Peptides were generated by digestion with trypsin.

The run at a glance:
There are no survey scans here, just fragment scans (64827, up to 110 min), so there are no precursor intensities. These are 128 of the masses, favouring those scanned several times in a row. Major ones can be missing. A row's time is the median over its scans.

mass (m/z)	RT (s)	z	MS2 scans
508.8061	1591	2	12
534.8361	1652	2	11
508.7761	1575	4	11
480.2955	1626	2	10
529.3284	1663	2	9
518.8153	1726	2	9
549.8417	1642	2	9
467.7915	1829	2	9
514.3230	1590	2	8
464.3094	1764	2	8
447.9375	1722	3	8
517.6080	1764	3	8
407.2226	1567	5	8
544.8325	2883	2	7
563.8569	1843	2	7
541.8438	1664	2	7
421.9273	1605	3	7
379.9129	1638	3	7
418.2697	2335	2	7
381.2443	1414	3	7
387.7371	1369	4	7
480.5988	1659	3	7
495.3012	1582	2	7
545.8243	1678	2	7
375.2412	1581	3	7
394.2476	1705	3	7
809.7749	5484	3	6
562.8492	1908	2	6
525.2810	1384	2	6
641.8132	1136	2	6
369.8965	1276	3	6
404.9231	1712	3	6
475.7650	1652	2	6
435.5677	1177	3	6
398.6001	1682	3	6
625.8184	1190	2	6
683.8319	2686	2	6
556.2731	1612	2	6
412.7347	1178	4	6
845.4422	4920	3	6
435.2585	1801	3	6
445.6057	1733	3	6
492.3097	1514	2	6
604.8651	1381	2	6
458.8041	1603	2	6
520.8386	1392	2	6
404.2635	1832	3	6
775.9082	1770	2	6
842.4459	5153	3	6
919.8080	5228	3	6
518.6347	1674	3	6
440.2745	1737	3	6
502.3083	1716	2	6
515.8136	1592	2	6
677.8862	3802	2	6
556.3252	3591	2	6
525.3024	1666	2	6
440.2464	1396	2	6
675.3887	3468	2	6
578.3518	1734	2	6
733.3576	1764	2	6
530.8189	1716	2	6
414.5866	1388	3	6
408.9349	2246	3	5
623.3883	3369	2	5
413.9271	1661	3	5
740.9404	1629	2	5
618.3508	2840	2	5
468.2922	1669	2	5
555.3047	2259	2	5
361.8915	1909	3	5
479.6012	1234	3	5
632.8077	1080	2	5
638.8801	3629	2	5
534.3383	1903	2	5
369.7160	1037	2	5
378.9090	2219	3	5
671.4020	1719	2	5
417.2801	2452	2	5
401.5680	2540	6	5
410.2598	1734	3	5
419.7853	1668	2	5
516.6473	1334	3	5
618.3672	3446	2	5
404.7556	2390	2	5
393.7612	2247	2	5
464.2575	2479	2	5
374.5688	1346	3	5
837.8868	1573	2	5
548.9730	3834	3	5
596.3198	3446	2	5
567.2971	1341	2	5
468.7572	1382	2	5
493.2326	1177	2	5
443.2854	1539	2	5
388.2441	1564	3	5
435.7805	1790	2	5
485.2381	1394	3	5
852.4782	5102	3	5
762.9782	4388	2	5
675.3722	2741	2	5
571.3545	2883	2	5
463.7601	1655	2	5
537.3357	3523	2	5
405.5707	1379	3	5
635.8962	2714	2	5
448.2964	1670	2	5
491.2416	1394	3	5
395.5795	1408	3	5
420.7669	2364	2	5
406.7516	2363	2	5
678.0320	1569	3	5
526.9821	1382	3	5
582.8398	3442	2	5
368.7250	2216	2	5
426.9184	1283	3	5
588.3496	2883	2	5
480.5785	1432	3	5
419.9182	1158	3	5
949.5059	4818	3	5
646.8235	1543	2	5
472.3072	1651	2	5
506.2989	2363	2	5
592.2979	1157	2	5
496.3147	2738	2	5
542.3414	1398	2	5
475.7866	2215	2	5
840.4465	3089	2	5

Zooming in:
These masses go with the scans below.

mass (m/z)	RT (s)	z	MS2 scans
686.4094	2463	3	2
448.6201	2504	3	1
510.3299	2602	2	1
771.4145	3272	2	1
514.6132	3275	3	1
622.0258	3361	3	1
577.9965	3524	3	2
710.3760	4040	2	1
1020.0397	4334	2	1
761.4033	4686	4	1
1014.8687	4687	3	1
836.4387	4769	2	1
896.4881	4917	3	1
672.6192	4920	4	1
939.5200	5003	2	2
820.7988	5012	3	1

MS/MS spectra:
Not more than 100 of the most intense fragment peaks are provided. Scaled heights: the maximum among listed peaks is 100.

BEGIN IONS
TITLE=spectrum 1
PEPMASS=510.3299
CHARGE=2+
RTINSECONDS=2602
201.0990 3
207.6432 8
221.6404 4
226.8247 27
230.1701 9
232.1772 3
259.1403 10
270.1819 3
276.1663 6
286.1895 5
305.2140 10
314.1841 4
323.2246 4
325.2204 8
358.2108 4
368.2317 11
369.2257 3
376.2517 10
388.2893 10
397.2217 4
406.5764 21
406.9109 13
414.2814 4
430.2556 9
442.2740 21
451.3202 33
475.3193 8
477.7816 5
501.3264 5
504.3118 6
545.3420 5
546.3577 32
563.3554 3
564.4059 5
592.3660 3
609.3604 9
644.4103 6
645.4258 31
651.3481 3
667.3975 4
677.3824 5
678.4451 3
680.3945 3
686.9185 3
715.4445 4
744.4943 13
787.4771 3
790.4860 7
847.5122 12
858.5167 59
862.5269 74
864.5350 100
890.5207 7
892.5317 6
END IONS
Candidate: (tmtpro)-AVAVVTR
Confidence: 95%
Fragment assignments: {"y2-17": 259.1403, "y2": 276.1663, "cleaved tag": 305.2140, "y3-17": 358.2108, "b1": 376.2517, "b2": 475.3193, "precursor-18^2": 501.3264, "y5": 545.3420, "b3": 546.3577, "y6": 644.4103, "b4": 645.4258, "b5": 744.4943}

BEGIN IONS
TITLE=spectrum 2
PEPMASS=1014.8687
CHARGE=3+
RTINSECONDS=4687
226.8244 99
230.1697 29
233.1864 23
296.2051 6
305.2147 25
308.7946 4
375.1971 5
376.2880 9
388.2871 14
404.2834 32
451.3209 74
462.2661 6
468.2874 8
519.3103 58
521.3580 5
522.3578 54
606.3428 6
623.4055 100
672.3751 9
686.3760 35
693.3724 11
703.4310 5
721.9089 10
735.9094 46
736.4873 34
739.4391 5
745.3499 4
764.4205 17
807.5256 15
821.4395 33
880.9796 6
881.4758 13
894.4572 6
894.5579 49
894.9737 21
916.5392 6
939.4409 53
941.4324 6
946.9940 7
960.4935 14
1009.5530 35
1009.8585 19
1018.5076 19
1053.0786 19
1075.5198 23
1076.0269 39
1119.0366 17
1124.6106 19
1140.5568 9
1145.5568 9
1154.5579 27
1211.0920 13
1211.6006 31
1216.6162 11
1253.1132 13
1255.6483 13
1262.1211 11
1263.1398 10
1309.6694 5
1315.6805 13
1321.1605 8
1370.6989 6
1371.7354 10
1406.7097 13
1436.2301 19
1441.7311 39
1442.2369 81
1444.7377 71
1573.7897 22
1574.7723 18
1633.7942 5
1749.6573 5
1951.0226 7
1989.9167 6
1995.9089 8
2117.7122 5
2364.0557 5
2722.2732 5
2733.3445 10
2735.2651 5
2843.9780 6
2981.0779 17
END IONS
Candidate: (tmtpro)-VDSSMNK(tmtpro)VGNFMDDSAITAK(tmtpro)
Confidence: 99%
Fragment assignments: {"cleaved tag": 305.2147, "a1": 376.2880, "b1": 404.2834, "y1": 451.3209, "b2": 519.3103, "y2": 522.3578, "b3": 606.3428, "y3": 623.4055, "b4": 693.3724, "y4": 736.4873, "y5": 807.5256, "y6": 894.5579, "y14^2": 1053.0786, "y8": 1124.6106, "b16-17^2": 1145.5568, "y9": 1255.6483, "y12": 1573.7897}

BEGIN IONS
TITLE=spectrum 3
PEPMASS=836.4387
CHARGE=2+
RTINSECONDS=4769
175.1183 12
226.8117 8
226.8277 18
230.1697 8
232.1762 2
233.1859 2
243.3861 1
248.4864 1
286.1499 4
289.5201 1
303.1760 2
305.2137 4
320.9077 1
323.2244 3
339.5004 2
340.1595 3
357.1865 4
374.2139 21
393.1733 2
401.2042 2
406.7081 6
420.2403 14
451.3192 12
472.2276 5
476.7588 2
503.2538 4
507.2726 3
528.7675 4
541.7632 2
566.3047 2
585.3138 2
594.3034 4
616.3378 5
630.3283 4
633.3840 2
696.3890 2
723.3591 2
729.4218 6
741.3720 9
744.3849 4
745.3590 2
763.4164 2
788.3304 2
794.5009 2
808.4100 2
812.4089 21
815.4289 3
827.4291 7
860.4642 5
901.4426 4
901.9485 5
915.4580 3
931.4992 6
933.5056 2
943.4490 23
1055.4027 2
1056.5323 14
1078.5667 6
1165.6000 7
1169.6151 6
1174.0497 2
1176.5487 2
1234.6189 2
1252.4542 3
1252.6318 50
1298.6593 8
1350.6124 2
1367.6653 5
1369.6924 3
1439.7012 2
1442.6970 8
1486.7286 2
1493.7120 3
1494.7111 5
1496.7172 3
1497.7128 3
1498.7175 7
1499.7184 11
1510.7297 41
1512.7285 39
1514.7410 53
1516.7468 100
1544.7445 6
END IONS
Candidate: (tmtpro)-DSSFAMLLEAQR
Confidence: 99%
Fragment assignments: {"y1": 175.1183, "y2-17": 286.1499, "y2": 303.1760, "cleaved tag": 305.2137, "y3-17": 357.1865, "y3": 374.2139, "internal SSFA": 393.1733, "b1": 420.2403, "y4": 503.2538, "b2": 507.2726, "a3": 566.3047, "b3": 594.3034, "y5": 616.3378, "b4-18": 723.3591, "y6": 729.4218, "b4": 741.3720, "b5": 812.4089, "precursor-18^2": 827.4291, "y7": 860.4642, "a6": 915.4580, "y8": 931.4992, "b6": 943.4490, "b7": 1056.5323, "y9": 1078.5667, "y10": 1165.6000, "b8": 1169.6151, "y11-18": 1234.6189, "y11": 1252.6318, "b9": 1298.6593, "b10": 1369.6924}

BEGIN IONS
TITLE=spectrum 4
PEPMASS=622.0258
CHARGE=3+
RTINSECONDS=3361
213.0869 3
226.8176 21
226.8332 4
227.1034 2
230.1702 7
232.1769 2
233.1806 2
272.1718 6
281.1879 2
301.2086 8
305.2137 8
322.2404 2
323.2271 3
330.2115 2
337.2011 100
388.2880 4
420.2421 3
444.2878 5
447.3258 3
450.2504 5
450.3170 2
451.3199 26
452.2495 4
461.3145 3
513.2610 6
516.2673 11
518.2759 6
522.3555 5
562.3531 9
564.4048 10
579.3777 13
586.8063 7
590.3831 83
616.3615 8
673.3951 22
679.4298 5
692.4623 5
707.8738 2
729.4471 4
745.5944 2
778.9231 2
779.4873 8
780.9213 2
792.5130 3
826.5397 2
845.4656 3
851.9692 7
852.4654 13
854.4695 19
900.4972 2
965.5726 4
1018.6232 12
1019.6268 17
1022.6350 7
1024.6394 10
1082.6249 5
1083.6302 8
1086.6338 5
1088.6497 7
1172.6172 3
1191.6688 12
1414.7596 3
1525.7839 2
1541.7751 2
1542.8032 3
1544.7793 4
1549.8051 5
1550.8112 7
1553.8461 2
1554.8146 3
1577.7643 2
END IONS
Candidate: (tmtpro)-RPDPEWSIQK(tmtpro)
Confidence: 99%
Fragment assignments: {"cleaved tag": 305.2137, "b3^2": 337.2011, "b5^2": 450.2504, "y1": 451.3199, "b1": 461.3145, "y2-17": 562.3531, "y2": 579.3777, "b7^2": 586.8063, "b3": 673.3951, "y3": 692.4623, "y4": 779.4873, "y5": 965.5726, "y7": 1191.6688}

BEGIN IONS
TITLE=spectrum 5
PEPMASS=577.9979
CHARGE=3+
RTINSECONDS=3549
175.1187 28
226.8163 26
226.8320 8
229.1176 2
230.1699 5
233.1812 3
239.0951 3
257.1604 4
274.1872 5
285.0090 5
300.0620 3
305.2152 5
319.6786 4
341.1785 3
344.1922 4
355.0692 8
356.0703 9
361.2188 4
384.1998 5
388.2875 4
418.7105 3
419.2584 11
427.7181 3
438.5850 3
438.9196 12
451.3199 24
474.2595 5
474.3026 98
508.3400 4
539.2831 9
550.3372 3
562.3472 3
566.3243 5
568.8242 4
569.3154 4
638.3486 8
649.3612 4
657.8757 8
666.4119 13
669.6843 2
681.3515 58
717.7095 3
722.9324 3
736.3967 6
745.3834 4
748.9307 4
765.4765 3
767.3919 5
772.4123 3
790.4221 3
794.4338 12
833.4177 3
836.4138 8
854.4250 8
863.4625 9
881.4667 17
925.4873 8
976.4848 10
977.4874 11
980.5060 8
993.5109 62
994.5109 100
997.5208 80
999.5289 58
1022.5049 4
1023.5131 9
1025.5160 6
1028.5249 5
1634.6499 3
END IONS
Candidate: (tmtpro)-SM(ox)VESLVSQK(tmtpro)
Confidence: 99%
Fragment assignments: {"cleaved tag": 305.2152, "y1": 451.3199, "y6-18^2": 474.3026, "b2": 539.2831, "y2-17": 562.3472, "b3": 638.3486, "y3": 666.4119, "y4": 765.4765, "b4": 767.3919, "b5-64": 790.4221, "b5-18": 836.4138, "b5": 854.4250}
Apparently also in the isolation window: (tmtpro)-NFDLSVR, 2+, precursor 577.83. Ions: y1 175.1187, y2 274.1872, y3 361.2188, b2 566.3243, b3 681.3515, y6 736.3967, b4 794.4338, b5 881.4667

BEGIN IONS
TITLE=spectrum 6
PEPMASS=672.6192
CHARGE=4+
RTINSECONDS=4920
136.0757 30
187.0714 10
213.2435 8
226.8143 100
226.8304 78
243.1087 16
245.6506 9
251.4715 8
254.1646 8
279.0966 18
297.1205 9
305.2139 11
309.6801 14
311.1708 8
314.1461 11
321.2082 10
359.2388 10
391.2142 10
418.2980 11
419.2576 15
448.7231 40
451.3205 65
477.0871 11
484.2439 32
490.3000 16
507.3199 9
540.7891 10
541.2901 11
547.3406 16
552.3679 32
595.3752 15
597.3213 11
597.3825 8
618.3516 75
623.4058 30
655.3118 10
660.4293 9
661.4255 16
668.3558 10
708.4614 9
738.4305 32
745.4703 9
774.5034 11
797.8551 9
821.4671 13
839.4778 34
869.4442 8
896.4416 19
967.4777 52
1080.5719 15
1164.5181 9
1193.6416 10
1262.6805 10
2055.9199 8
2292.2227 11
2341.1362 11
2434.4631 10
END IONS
Candidate: (tmtpro)-NAQYDALLNQATQITDATK(tmtpro)
Confidence: 99%
Fragment assignments: {"Imm-Y": 136.0757, "internal DA": 187.0714, "internal NQ": 243.1087, "internal YD": 279.0966, "cleaved tag": 305.2139, "internal NQA": 314.1461, "b1": 419.2576, "y1": 451.3205, "b2": 490.3000, "y2": 552.3679, "b3": 618.3516, "y3": 623.4058, "precursor-17^4": 668.3558, "y4": 738.4305, "y5-18": 821.4671, "y5": 839.4778, "b5": 896.4416, "b6": 967.4777, "b7": 1080.5719, "b8": 1193.6416}

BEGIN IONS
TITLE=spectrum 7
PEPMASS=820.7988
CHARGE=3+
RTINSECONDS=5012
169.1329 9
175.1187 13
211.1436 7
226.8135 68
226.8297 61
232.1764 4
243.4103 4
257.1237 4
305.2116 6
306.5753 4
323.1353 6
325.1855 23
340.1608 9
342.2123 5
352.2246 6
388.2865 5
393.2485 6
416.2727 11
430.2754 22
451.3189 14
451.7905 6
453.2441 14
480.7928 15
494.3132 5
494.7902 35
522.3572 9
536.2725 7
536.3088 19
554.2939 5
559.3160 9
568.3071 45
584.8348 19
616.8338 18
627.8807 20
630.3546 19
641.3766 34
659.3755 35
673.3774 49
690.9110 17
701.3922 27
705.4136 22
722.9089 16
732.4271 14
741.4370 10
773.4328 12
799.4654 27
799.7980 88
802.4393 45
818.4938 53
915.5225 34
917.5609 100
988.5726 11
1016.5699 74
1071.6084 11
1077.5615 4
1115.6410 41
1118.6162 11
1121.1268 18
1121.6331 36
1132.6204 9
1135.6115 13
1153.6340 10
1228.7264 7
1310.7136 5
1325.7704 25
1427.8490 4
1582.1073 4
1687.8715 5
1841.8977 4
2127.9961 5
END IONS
Candidate: (tmtpro)-RLEGVEM(ox)PLVTLTAAEALAR
Confidence: 99%
Fragment assignments: {"y1": 175.1187, "cleaved tag": 305.2116, "y3-17": 342.2123, "b3^2": 352.2246, "y4": 430.2754, "b6^2": 494.7902, "y5": 559.3160, "b7^2": 568.3071, "b8^2": 616.8338, "y6": 630.3546, "b9^2": 673.3774, "y7": 701.3922, "b10^2": 722.9089, "b11^2": 773.4328, "precursor-64^3": 799.4654, "y8": 802.4393, "y9": 915.5225, "b6": 988.5726, "y10": 1016.5699, "b7-64": 1071.6084, "y11": 1115.6410, "b7": 1135.6115, "y12": 1228.7264, "y13": 1325.7704}

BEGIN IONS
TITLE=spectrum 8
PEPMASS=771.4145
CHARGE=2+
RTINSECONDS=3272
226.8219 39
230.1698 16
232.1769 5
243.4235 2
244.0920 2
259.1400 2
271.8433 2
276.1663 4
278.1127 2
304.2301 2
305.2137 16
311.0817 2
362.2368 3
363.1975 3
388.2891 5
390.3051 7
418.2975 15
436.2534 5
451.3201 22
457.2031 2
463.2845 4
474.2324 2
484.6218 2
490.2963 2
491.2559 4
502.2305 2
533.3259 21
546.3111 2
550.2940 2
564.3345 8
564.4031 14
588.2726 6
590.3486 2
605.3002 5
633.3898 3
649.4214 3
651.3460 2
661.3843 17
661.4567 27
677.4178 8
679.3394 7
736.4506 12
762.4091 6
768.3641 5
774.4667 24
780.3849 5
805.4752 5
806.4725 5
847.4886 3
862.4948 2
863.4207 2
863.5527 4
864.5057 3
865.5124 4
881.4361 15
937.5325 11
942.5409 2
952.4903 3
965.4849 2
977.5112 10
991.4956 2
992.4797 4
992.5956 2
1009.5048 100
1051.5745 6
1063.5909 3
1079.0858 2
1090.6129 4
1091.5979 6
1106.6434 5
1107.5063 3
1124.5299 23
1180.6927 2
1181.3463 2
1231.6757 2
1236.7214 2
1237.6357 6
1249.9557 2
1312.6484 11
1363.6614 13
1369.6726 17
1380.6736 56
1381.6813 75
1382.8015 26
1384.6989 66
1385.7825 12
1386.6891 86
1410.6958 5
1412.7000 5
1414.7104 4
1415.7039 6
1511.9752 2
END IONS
Candidate: (tmtpro)-LDGALYNQSTR
Confidence: 99%
Fragment assignments: {"internal DGA": 244.0920, "y2-17": 259.1400, "y2": 276.1663, "cleaved tag": 305.2137, "y3": 363.1975, "a1": 390.3051, "b1": 418.2975, "y4-17": 474.2324, "y4": 491.2559, "b2": 533.3259, "y5-17": 588.2726, "b3": 590.3486, "y5": 605.3002, "a4": 633.3898, "b4": 661.3843, "precursor-18^2": 762.4091, "y6": 768.3641, "b5": 774.4667, "b6": 937.5325, "y8": 952.4903, "y9-18": 991.4956, "y9-17": 992.4797, "y9": 1009.5048, "b7": 1051.5745, "y10-17": 1107.5063, "y10": 1124.5299}
Apparently also in the isolation window: (tmtpro)-GTTLQGDLK(tmtpro), 2+, precursor 770.96. Ions: y1 451.3201, b2 463.2845, b3 564.3345, y2 564.4031, b4 677.4178, y4 736.4506, b5 805.4752, b6 862.4948, y5 864.5057, b8 1090.6129

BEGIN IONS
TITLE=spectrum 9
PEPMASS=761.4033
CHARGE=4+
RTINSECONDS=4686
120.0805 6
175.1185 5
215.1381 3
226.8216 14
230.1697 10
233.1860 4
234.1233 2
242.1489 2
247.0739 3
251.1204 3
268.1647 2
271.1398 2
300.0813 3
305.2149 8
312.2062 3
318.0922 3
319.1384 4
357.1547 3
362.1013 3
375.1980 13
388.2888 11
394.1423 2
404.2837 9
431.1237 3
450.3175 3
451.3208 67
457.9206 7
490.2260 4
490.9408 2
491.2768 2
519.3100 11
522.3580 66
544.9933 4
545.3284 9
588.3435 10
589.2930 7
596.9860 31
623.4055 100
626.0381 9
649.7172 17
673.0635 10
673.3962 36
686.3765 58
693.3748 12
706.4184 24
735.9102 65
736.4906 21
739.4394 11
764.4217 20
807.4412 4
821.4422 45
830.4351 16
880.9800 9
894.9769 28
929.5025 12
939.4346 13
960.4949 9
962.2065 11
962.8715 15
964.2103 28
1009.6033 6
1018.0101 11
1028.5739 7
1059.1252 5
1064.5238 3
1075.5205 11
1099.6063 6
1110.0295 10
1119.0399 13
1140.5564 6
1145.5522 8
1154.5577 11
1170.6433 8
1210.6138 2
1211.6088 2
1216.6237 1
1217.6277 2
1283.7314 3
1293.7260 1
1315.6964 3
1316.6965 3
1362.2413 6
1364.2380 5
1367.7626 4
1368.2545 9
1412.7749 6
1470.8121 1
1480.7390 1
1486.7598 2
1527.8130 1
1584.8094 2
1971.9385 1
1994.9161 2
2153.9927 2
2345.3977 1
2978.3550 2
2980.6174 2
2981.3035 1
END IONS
The same neutral mass as scan 2, at another charge and at about the same time. Recurring here: that scan's b1, b2, b4, y1, y2, y3 and y4.
Candidate: (tmtpro)-VDSSMNK(tmtpro)VGNFMDDSAITAK(tmtpro)
Confidence: 90%
Fragment assignments: {"Imm-F": 120.0805, "internal VGN": 271.1398, "internal DDS-18": 300.0813, "cleaved tag": 305.2149, "y3^2": 312.2062, "internal DDS": 318.0922, "internal GNF": 319.1384, "internal MDD": 362.1013, "internal FMD": 394.1423, "b1": 404.2837, "y1": 451.3208, "b2": 519.3100, "y2": 522.3580, "y3": 623.4055, "b4": 693.3748, "y4": 736.4906, "b15-17^2": 1110.0295, "b16-17^2": 1145.5522, "b17^2": 1210.6138}

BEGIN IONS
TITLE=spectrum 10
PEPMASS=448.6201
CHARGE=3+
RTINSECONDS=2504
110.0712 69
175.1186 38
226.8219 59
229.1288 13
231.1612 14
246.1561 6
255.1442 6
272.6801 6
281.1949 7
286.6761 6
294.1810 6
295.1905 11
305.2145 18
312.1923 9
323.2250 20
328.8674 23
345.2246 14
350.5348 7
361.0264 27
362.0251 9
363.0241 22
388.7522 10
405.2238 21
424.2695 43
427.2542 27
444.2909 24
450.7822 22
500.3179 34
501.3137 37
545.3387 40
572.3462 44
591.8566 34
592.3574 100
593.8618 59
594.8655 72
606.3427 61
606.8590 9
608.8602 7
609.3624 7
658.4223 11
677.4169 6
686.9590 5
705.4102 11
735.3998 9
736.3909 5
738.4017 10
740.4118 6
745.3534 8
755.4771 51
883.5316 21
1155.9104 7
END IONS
Candidate: (tmtpro)-RQPLTVVAR
Confidence: 99%
Fragment assignments: {"y1": 175.1186, "y2-17": 229.1288, "b1^2": 231.1612, "y2": 246.1561, "b2-17^2": 286.6761, "internal PLT-18": 294.1810, "b2^2": 295.1905, "cleaved tag": 305.2145, "internal PLT": 312.1923, "y3": 345.2246, "y4": 444.2909, "b5^2": 450.7822, "b6^2": 500.3179, "y5": 545.3387, "b2-17": 572.3462, "y6": 658.4223, "y7": 755.4771, "y8": 883.5316}

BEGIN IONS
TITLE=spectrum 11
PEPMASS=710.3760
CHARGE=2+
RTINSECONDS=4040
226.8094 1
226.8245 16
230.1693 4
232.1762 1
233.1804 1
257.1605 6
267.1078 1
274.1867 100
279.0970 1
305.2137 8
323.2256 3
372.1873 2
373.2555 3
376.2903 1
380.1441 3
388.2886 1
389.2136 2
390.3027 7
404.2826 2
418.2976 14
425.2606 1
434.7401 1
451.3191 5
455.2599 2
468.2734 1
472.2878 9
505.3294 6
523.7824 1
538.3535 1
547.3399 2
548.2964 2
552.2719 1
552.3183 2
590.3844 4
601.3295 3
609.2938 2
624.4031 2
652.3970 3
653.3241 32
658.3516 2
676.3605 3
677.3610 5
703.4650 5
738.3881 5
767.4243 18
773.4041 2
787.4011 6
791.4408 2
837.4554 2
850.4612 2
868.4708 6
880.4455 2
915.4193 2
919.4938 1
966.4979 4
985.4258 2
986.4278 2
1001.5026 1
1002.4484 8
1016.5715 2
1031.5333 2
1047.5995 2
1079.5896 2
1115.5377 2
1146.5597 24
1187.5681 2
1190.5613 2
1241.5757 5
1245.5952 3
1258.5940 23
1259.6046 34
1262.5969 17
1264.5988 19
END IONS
Candidate: (tmtpro)-ISFDTYDVR
Confidence: 99%
Fragment assignments: {"y2-17": 257.1605, "y2": 274.1867, "internal YD": 279.0970, "cleaved tag": 305.2137, "y3-17": 372.1873, "internal DTY": 380.1441, "y3": 389.2136, "a1": 390.3027, "b1": 418.2976, "b2": 505.3294, "y4": 552.2719, "a3": 624.4031, "b3": 652.3970, "y5": 653.3241, "b4": 767.4243, "b5-18": 850.4612, "b5": 868.4708, "y7": 915.4193, "y8-17": 985.4258, "y8": 1002.4484, "b6": 1031.5333, "b7": 1146.5597}

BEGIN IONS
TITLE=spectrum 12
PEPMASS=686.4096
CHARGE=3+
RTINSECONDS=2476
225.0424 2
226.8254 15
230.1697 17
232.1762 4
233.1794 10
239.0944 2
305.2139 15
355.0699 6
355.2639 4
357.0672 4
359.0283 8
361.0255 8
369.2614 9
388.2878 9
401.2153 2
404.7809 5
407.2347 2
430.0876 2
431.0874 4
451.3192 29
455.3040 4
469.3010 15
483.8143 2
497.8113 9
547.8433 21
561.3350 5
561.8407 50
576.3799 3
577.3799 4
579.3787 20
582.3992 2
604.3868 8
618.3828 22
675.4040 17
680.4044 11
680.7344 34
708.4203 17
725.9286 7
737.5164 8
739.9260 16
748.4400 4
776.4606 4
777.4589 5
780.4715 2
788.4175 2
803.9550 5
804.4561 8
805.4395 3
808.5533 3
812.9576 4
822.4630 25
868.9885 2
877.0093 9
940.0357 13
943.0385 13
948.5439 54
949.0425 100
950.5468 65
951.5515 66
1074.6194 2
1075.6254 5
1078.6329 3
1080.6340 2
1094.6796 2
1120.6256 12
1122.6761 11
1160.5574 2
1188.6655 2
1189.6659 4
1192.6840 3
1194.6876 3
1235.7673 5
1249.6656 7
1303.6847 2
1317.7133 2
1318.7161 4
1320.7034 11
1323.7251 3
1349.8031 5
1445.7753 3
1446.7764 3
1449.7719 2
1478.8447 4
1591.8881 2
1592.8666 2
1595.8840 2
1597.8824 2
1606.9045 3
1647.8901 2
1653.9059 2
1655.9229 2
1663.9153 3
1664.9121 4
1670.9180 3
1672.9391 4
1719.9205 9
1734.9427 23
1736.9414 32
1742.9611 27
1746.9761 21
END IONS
Candidate: (tmtpro)-K(tmtpro)AEGQLNEQK(tmtpro)
Confidence: 99%
Fragment assignments: {"cleaved tag": 305.2139, "b1^2": 369.2614, "b2^2": 404.7809, "y1": 451.3192, "b3^2": 469.3010, "b4^2": 497.8113, "b5^2": 561.8407, "y2": 579.3787, "b6^2": 618.3828, "b7^2": 675.4040, "precursor-18^3": 680.4044, "precursor-17^3": 680.7344, "y3": 708.4203, "b1": 737.5164, "b8^2": 739.9260, "b9^2": 803.9550, "y4-18": 804.4561, "y4-17": 805.4395, "b2": 808.5533, "y4": 822.4630, "a5": 1094.6796, "y7": 1120.6256, "b5": 1122.6761, "b6": 1235.7673, "y8": 1249.6656, "y9-17": 1303.6847, "y9": 1320.7034, "b7": 1349.8031, "b8": 1478.8447, "b9": 1606.9045}

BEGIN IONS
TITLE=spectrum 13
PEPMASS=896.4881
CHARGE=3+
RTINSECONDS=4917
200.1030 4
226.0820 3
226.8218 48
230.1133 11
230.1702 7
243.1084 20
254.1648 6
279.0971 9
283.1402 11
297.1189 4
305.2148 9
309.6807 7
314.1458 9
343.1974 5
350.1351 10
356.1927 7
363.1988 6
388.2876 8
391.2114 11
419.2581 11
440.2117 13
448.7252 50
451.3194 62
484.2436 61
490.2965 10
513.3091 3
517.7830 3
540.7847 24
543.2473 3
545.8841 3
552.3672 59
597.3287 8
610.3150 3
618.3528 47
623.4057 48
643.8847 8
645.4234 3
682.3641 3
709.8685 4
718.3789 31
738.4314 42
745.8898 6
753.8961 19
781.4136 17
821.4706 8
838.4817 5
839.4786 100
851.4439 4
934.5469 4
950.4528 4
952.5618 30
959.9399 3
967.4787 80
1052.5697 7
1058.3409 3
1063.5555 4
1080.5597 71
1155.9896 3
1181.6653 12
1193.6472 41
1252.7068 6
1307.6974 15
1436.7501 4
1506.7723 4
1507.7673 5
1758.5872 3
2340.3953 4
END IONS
Same neutral mass as scan 6, at another charge and at about the same time. Recurring here: scan 6's b6, b7, b8, y1, y2, y3, y4 and y5.
Candidate: (tmtpro)-NAQYDALLNQATQITDATK(tmtpro)
Confidence: 99%
Fragment assignments: {"internal AQ": 200.1030, "internal TQ": 230.1133, "internal NQ": 243.1084, "internal YD": 279.0971, "cleaved tag": 305.2148, "internal NQA": 314.1458, "internal TQI": 343.1974, "internal YDA": 350.1351, "internal LNQ": 356.1927, "b1": 419.2581, "y1": 451.3194, "b2": 490.2965, "y2": 552.3672, "b3": 618.3528, "y3": 623.4057, "y4": 738.4314, "b4": 781.4136, "y5-18": 821.4706, "y5": 839.4786, "y6-18": 934.5469, "b6-17": 950.4528, "y6": 952.5618, "b6": 967.4787, "a7": 1052.5697, "b7": 1080.5597, "y8": 1181.6653, "b8": 1193.6472, "y9": 1252.7068, "b9": 1307.6974, "b11": 1506.7723, "b11 13C": 1507.7673}

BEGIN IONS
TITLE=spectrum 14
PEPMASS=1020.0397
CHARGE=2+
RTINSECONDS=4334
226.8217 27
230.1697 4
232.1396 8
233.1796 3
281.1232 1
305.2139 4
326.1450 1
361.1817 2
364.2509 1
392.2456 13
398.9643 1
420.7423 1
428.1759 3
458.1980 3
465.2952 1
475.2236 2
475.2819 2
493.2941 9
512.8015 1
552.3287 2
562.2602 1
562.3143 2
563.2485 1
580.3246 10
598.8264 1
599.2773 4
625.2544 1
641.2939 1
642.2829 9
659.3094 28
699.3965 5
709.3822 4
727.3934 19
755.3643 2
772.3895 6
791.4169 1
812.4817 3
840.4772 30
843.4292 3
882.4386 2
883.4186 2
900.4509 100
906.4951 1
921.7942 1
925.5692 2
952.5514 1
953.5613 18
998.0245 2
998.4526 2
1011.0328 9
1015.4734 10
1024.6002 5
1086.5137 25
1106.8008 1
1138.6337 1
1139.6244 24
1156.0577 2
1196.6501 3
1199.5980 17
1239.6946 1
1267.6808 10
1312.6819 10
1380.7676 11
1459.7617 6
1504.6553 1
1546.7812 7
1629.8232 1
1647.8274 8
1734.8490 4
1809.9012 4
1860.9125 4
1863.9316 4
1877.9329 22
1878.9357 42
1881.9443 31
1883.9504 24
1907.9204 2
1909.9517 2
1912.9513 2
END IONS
Candidate: (tmtpro)-STSFLIADGALPSNEGR
Confidence: 99%
Fragment assignments: {"y2": 232.1396, "cleaved tag": 305.2139, "y3": 361.1817, "a1": 364.2509, "b1": 392.2456, "internal PSNE": 428.1759, "y4-17": 458.1980, "a2": 465.2952, "y4": 475.2236, "b2-18": 475.2819, "b2": 493.2941, "a3": 552.3287, "y5": 562.2602, "b3-18": 562.3143, "b3": 580.3246, "y6-18": 641.2939, "y6-17": 642.2829, "y6": 659.3094, "a4": 699.3965, "b4-18": 709.3822, "b4": 727.3934, "y7-17": 755.3643, "y7": 772.3895, "a5": 812.4817, "b5": 840.4772, "y8": 843.4292, "y9-18": 882.4386, "y9-17": 883.4186, "y9": 900.4509, "a6": 925.5692, "b6": 953.5613, "y10-17": 998.4526, "precursor-18^2": 1011.0328, "y10": 1015.4734, "b7": 1024.6002, "y11": 1086.5137, "b8": 1139.6244, "b9": 1196.6501, "y12": 1199.5980, "a10": 1239.6946, "b10": 1267.6808, "y13": 1312.6819, "b11": 1380.7676, "y14": 1459.7617, "y15": 1546.7812, "y16-18": 1629.8232, "y16": 1647.8274}

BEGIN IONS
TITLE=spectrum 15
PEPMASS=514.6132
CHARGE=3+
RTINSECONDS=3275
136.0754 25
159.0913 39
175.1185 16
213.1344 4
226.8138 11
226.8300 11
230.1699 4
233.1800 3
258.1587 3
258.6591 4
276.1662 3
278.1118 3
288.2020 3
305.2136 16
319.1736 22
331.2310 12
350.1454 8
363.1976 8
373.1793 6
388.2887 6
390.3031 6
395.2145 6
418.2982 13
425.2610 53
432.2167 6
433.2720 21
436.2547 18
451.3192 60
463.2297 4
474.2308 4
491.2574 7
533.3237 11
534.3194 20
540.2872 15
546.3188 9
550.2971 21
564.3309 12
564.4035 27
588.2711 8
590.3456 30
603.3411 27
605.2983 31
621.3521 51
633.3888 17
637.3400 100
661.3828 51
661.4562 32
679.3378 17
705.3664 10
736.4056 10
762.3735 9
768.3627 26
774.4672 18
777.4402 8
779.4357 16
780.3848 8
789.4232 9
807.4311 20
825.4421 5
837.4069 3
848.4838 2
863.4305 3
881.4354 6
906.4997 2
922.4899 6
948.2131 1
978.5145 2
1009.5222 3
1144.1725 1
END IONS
Same neutral mass as scan 8, in a different charge state and at about the same time. Shared peaks include scan 8's b3, b4, b5, y2, y3, y4, y5 and y6.
Candidate: (tmtpro)-LDGALYNQSTR
Confidence: 99%
Fragment assignments: {"Imm-Y": 136.0754, "y1": 175.1185, "y2-18": 258.1587, "y2": 276.1662, "cleaved tag": 305.2136, "y3": 363.1976, "a1": 390.3031, "b1": 418.2982, "y7-18^2": 432.2167, "y4-17": 474.2308, "y4": 491.2574, "b2": 533.3237, "y5-17": 588.2711, "b3": 590.3456, "y5": 605.2983, "a4": 633.3888, "b4": 661.3828, "y6": 768.3627, "b5": 774.4672, "y7-18": 863.4305}
Apparently also in the isolation window: (tmtpro)-MNETTPLK(tmtpro), 3+, precursor 514.63. Ions: y1 451.3192, b2 550.2971, y2 564.4035, y3 661.4562, b3 679.3378, b4 780.3848, b5 881.4354

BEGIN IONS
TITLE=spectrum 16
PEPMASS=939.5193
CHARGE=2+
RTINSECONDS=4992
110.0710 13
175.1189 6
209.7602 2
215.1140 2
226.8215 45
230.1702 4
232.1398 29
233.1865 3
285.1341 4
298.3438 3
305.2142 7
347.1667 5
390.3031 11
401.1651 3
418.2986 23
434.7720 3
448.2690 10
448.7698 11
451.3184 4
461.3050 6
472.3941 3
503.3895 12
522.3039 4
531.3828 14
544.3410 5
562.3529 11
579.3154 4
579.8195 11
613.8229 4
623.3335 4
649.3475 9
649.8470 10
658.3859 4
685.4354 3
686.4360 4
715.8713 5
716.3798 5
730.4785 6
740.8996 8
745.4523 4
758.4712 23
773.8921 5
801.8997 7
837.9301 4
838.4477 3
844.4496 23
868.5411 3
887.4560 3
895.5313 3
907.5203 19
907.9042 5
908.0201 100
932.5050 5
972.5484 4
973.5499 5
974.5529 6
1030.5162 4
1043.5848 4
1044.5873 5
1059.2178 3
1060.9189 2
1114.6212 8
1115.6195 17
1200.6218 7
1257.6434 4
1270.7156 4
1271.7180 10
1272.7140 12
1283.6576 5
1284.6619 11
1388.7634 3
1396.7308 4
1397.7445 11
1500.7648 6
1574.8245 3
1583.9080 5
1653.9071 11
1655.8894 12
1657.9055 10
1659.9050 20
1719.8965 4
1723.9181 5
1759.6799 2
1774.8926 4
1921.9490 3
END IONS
Candidate: (tmtpro)-LIM(ox)GLADGEVLVDGR
Confidence: 99%
Fragment assignments: {"y1": 175.1189, "y2-17": 215.1140, "y2": 232.1398, "cleaved tag": 305.2142, "y3": 347.1667, "a1": 390.3031, "b1": 418.2986, "a2": 503.3895, "b2": 531.3828, "y6": 658.3859, "y8": 844.4496, "precursor-64^2": 907.5203, "y10": 1030.5162, "y12": 1200.6218, "y13-64": 1283.6576}
Apparently also in the isolation window: (tmtpro)-GVTPVHFDSANDGVAAASEAVNLLR, 3+, precursor 938.83. Ions: b2 461.3050, b3 562.3529, y6 685.4354, b5 758.4712, b6 895.5313, y9 972.5484, y10 1043.5848, y11 1114.6212, y13 1270.7156

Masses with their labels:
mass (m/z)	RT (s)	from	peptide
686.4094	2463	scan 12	(tmtpro)-K(tmtpro)AEGQLNEQK(tmtpro)
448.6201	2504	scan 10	(tmtpro)-RQPLTVVAR
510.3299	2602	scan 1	(tmtpro)-AVAVVTR
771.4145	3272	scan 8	(tmtpro)-LDGALYNQSTR
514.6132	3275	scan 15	(tmtpro)-LDGALYNQSTR
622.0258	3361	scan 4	(tmtpro)-RPDPEWSIQK(tmtpro)
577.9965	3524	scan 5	(tmtpro)-SM(ox)VESLVSQK(tmtpro)
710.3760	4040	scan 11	(tmtpro)-ISFDTYDVR
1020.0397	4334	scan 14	(tmtpro)-STSFLIADGALPSNEGR
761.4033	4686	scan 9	(tmtpro)-VDSSMNK(tmtpro)VGNFMDDSAITAK(tmtpro)
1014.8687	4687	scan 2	(tmtpro)-VDSSMNK(tmtpro)VGNFMDDSAITAK(tmtpro)
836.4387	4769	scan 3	(tmtpro)-DSSFAMLLEAQR
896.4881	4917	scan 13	(tmtpro)-NAQYDALLNQATQITDATK(tmtpro)
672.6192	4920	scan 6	(tmtpro)-NAQYDALLNQATQITDATK(tmtpro)
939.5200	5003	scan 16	(tmtpro)-LIM(ox)GLADGEVLVDGR
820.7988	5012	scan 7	(tmtpro)-RLEGVEM(ox)PLVTLTAAEALAR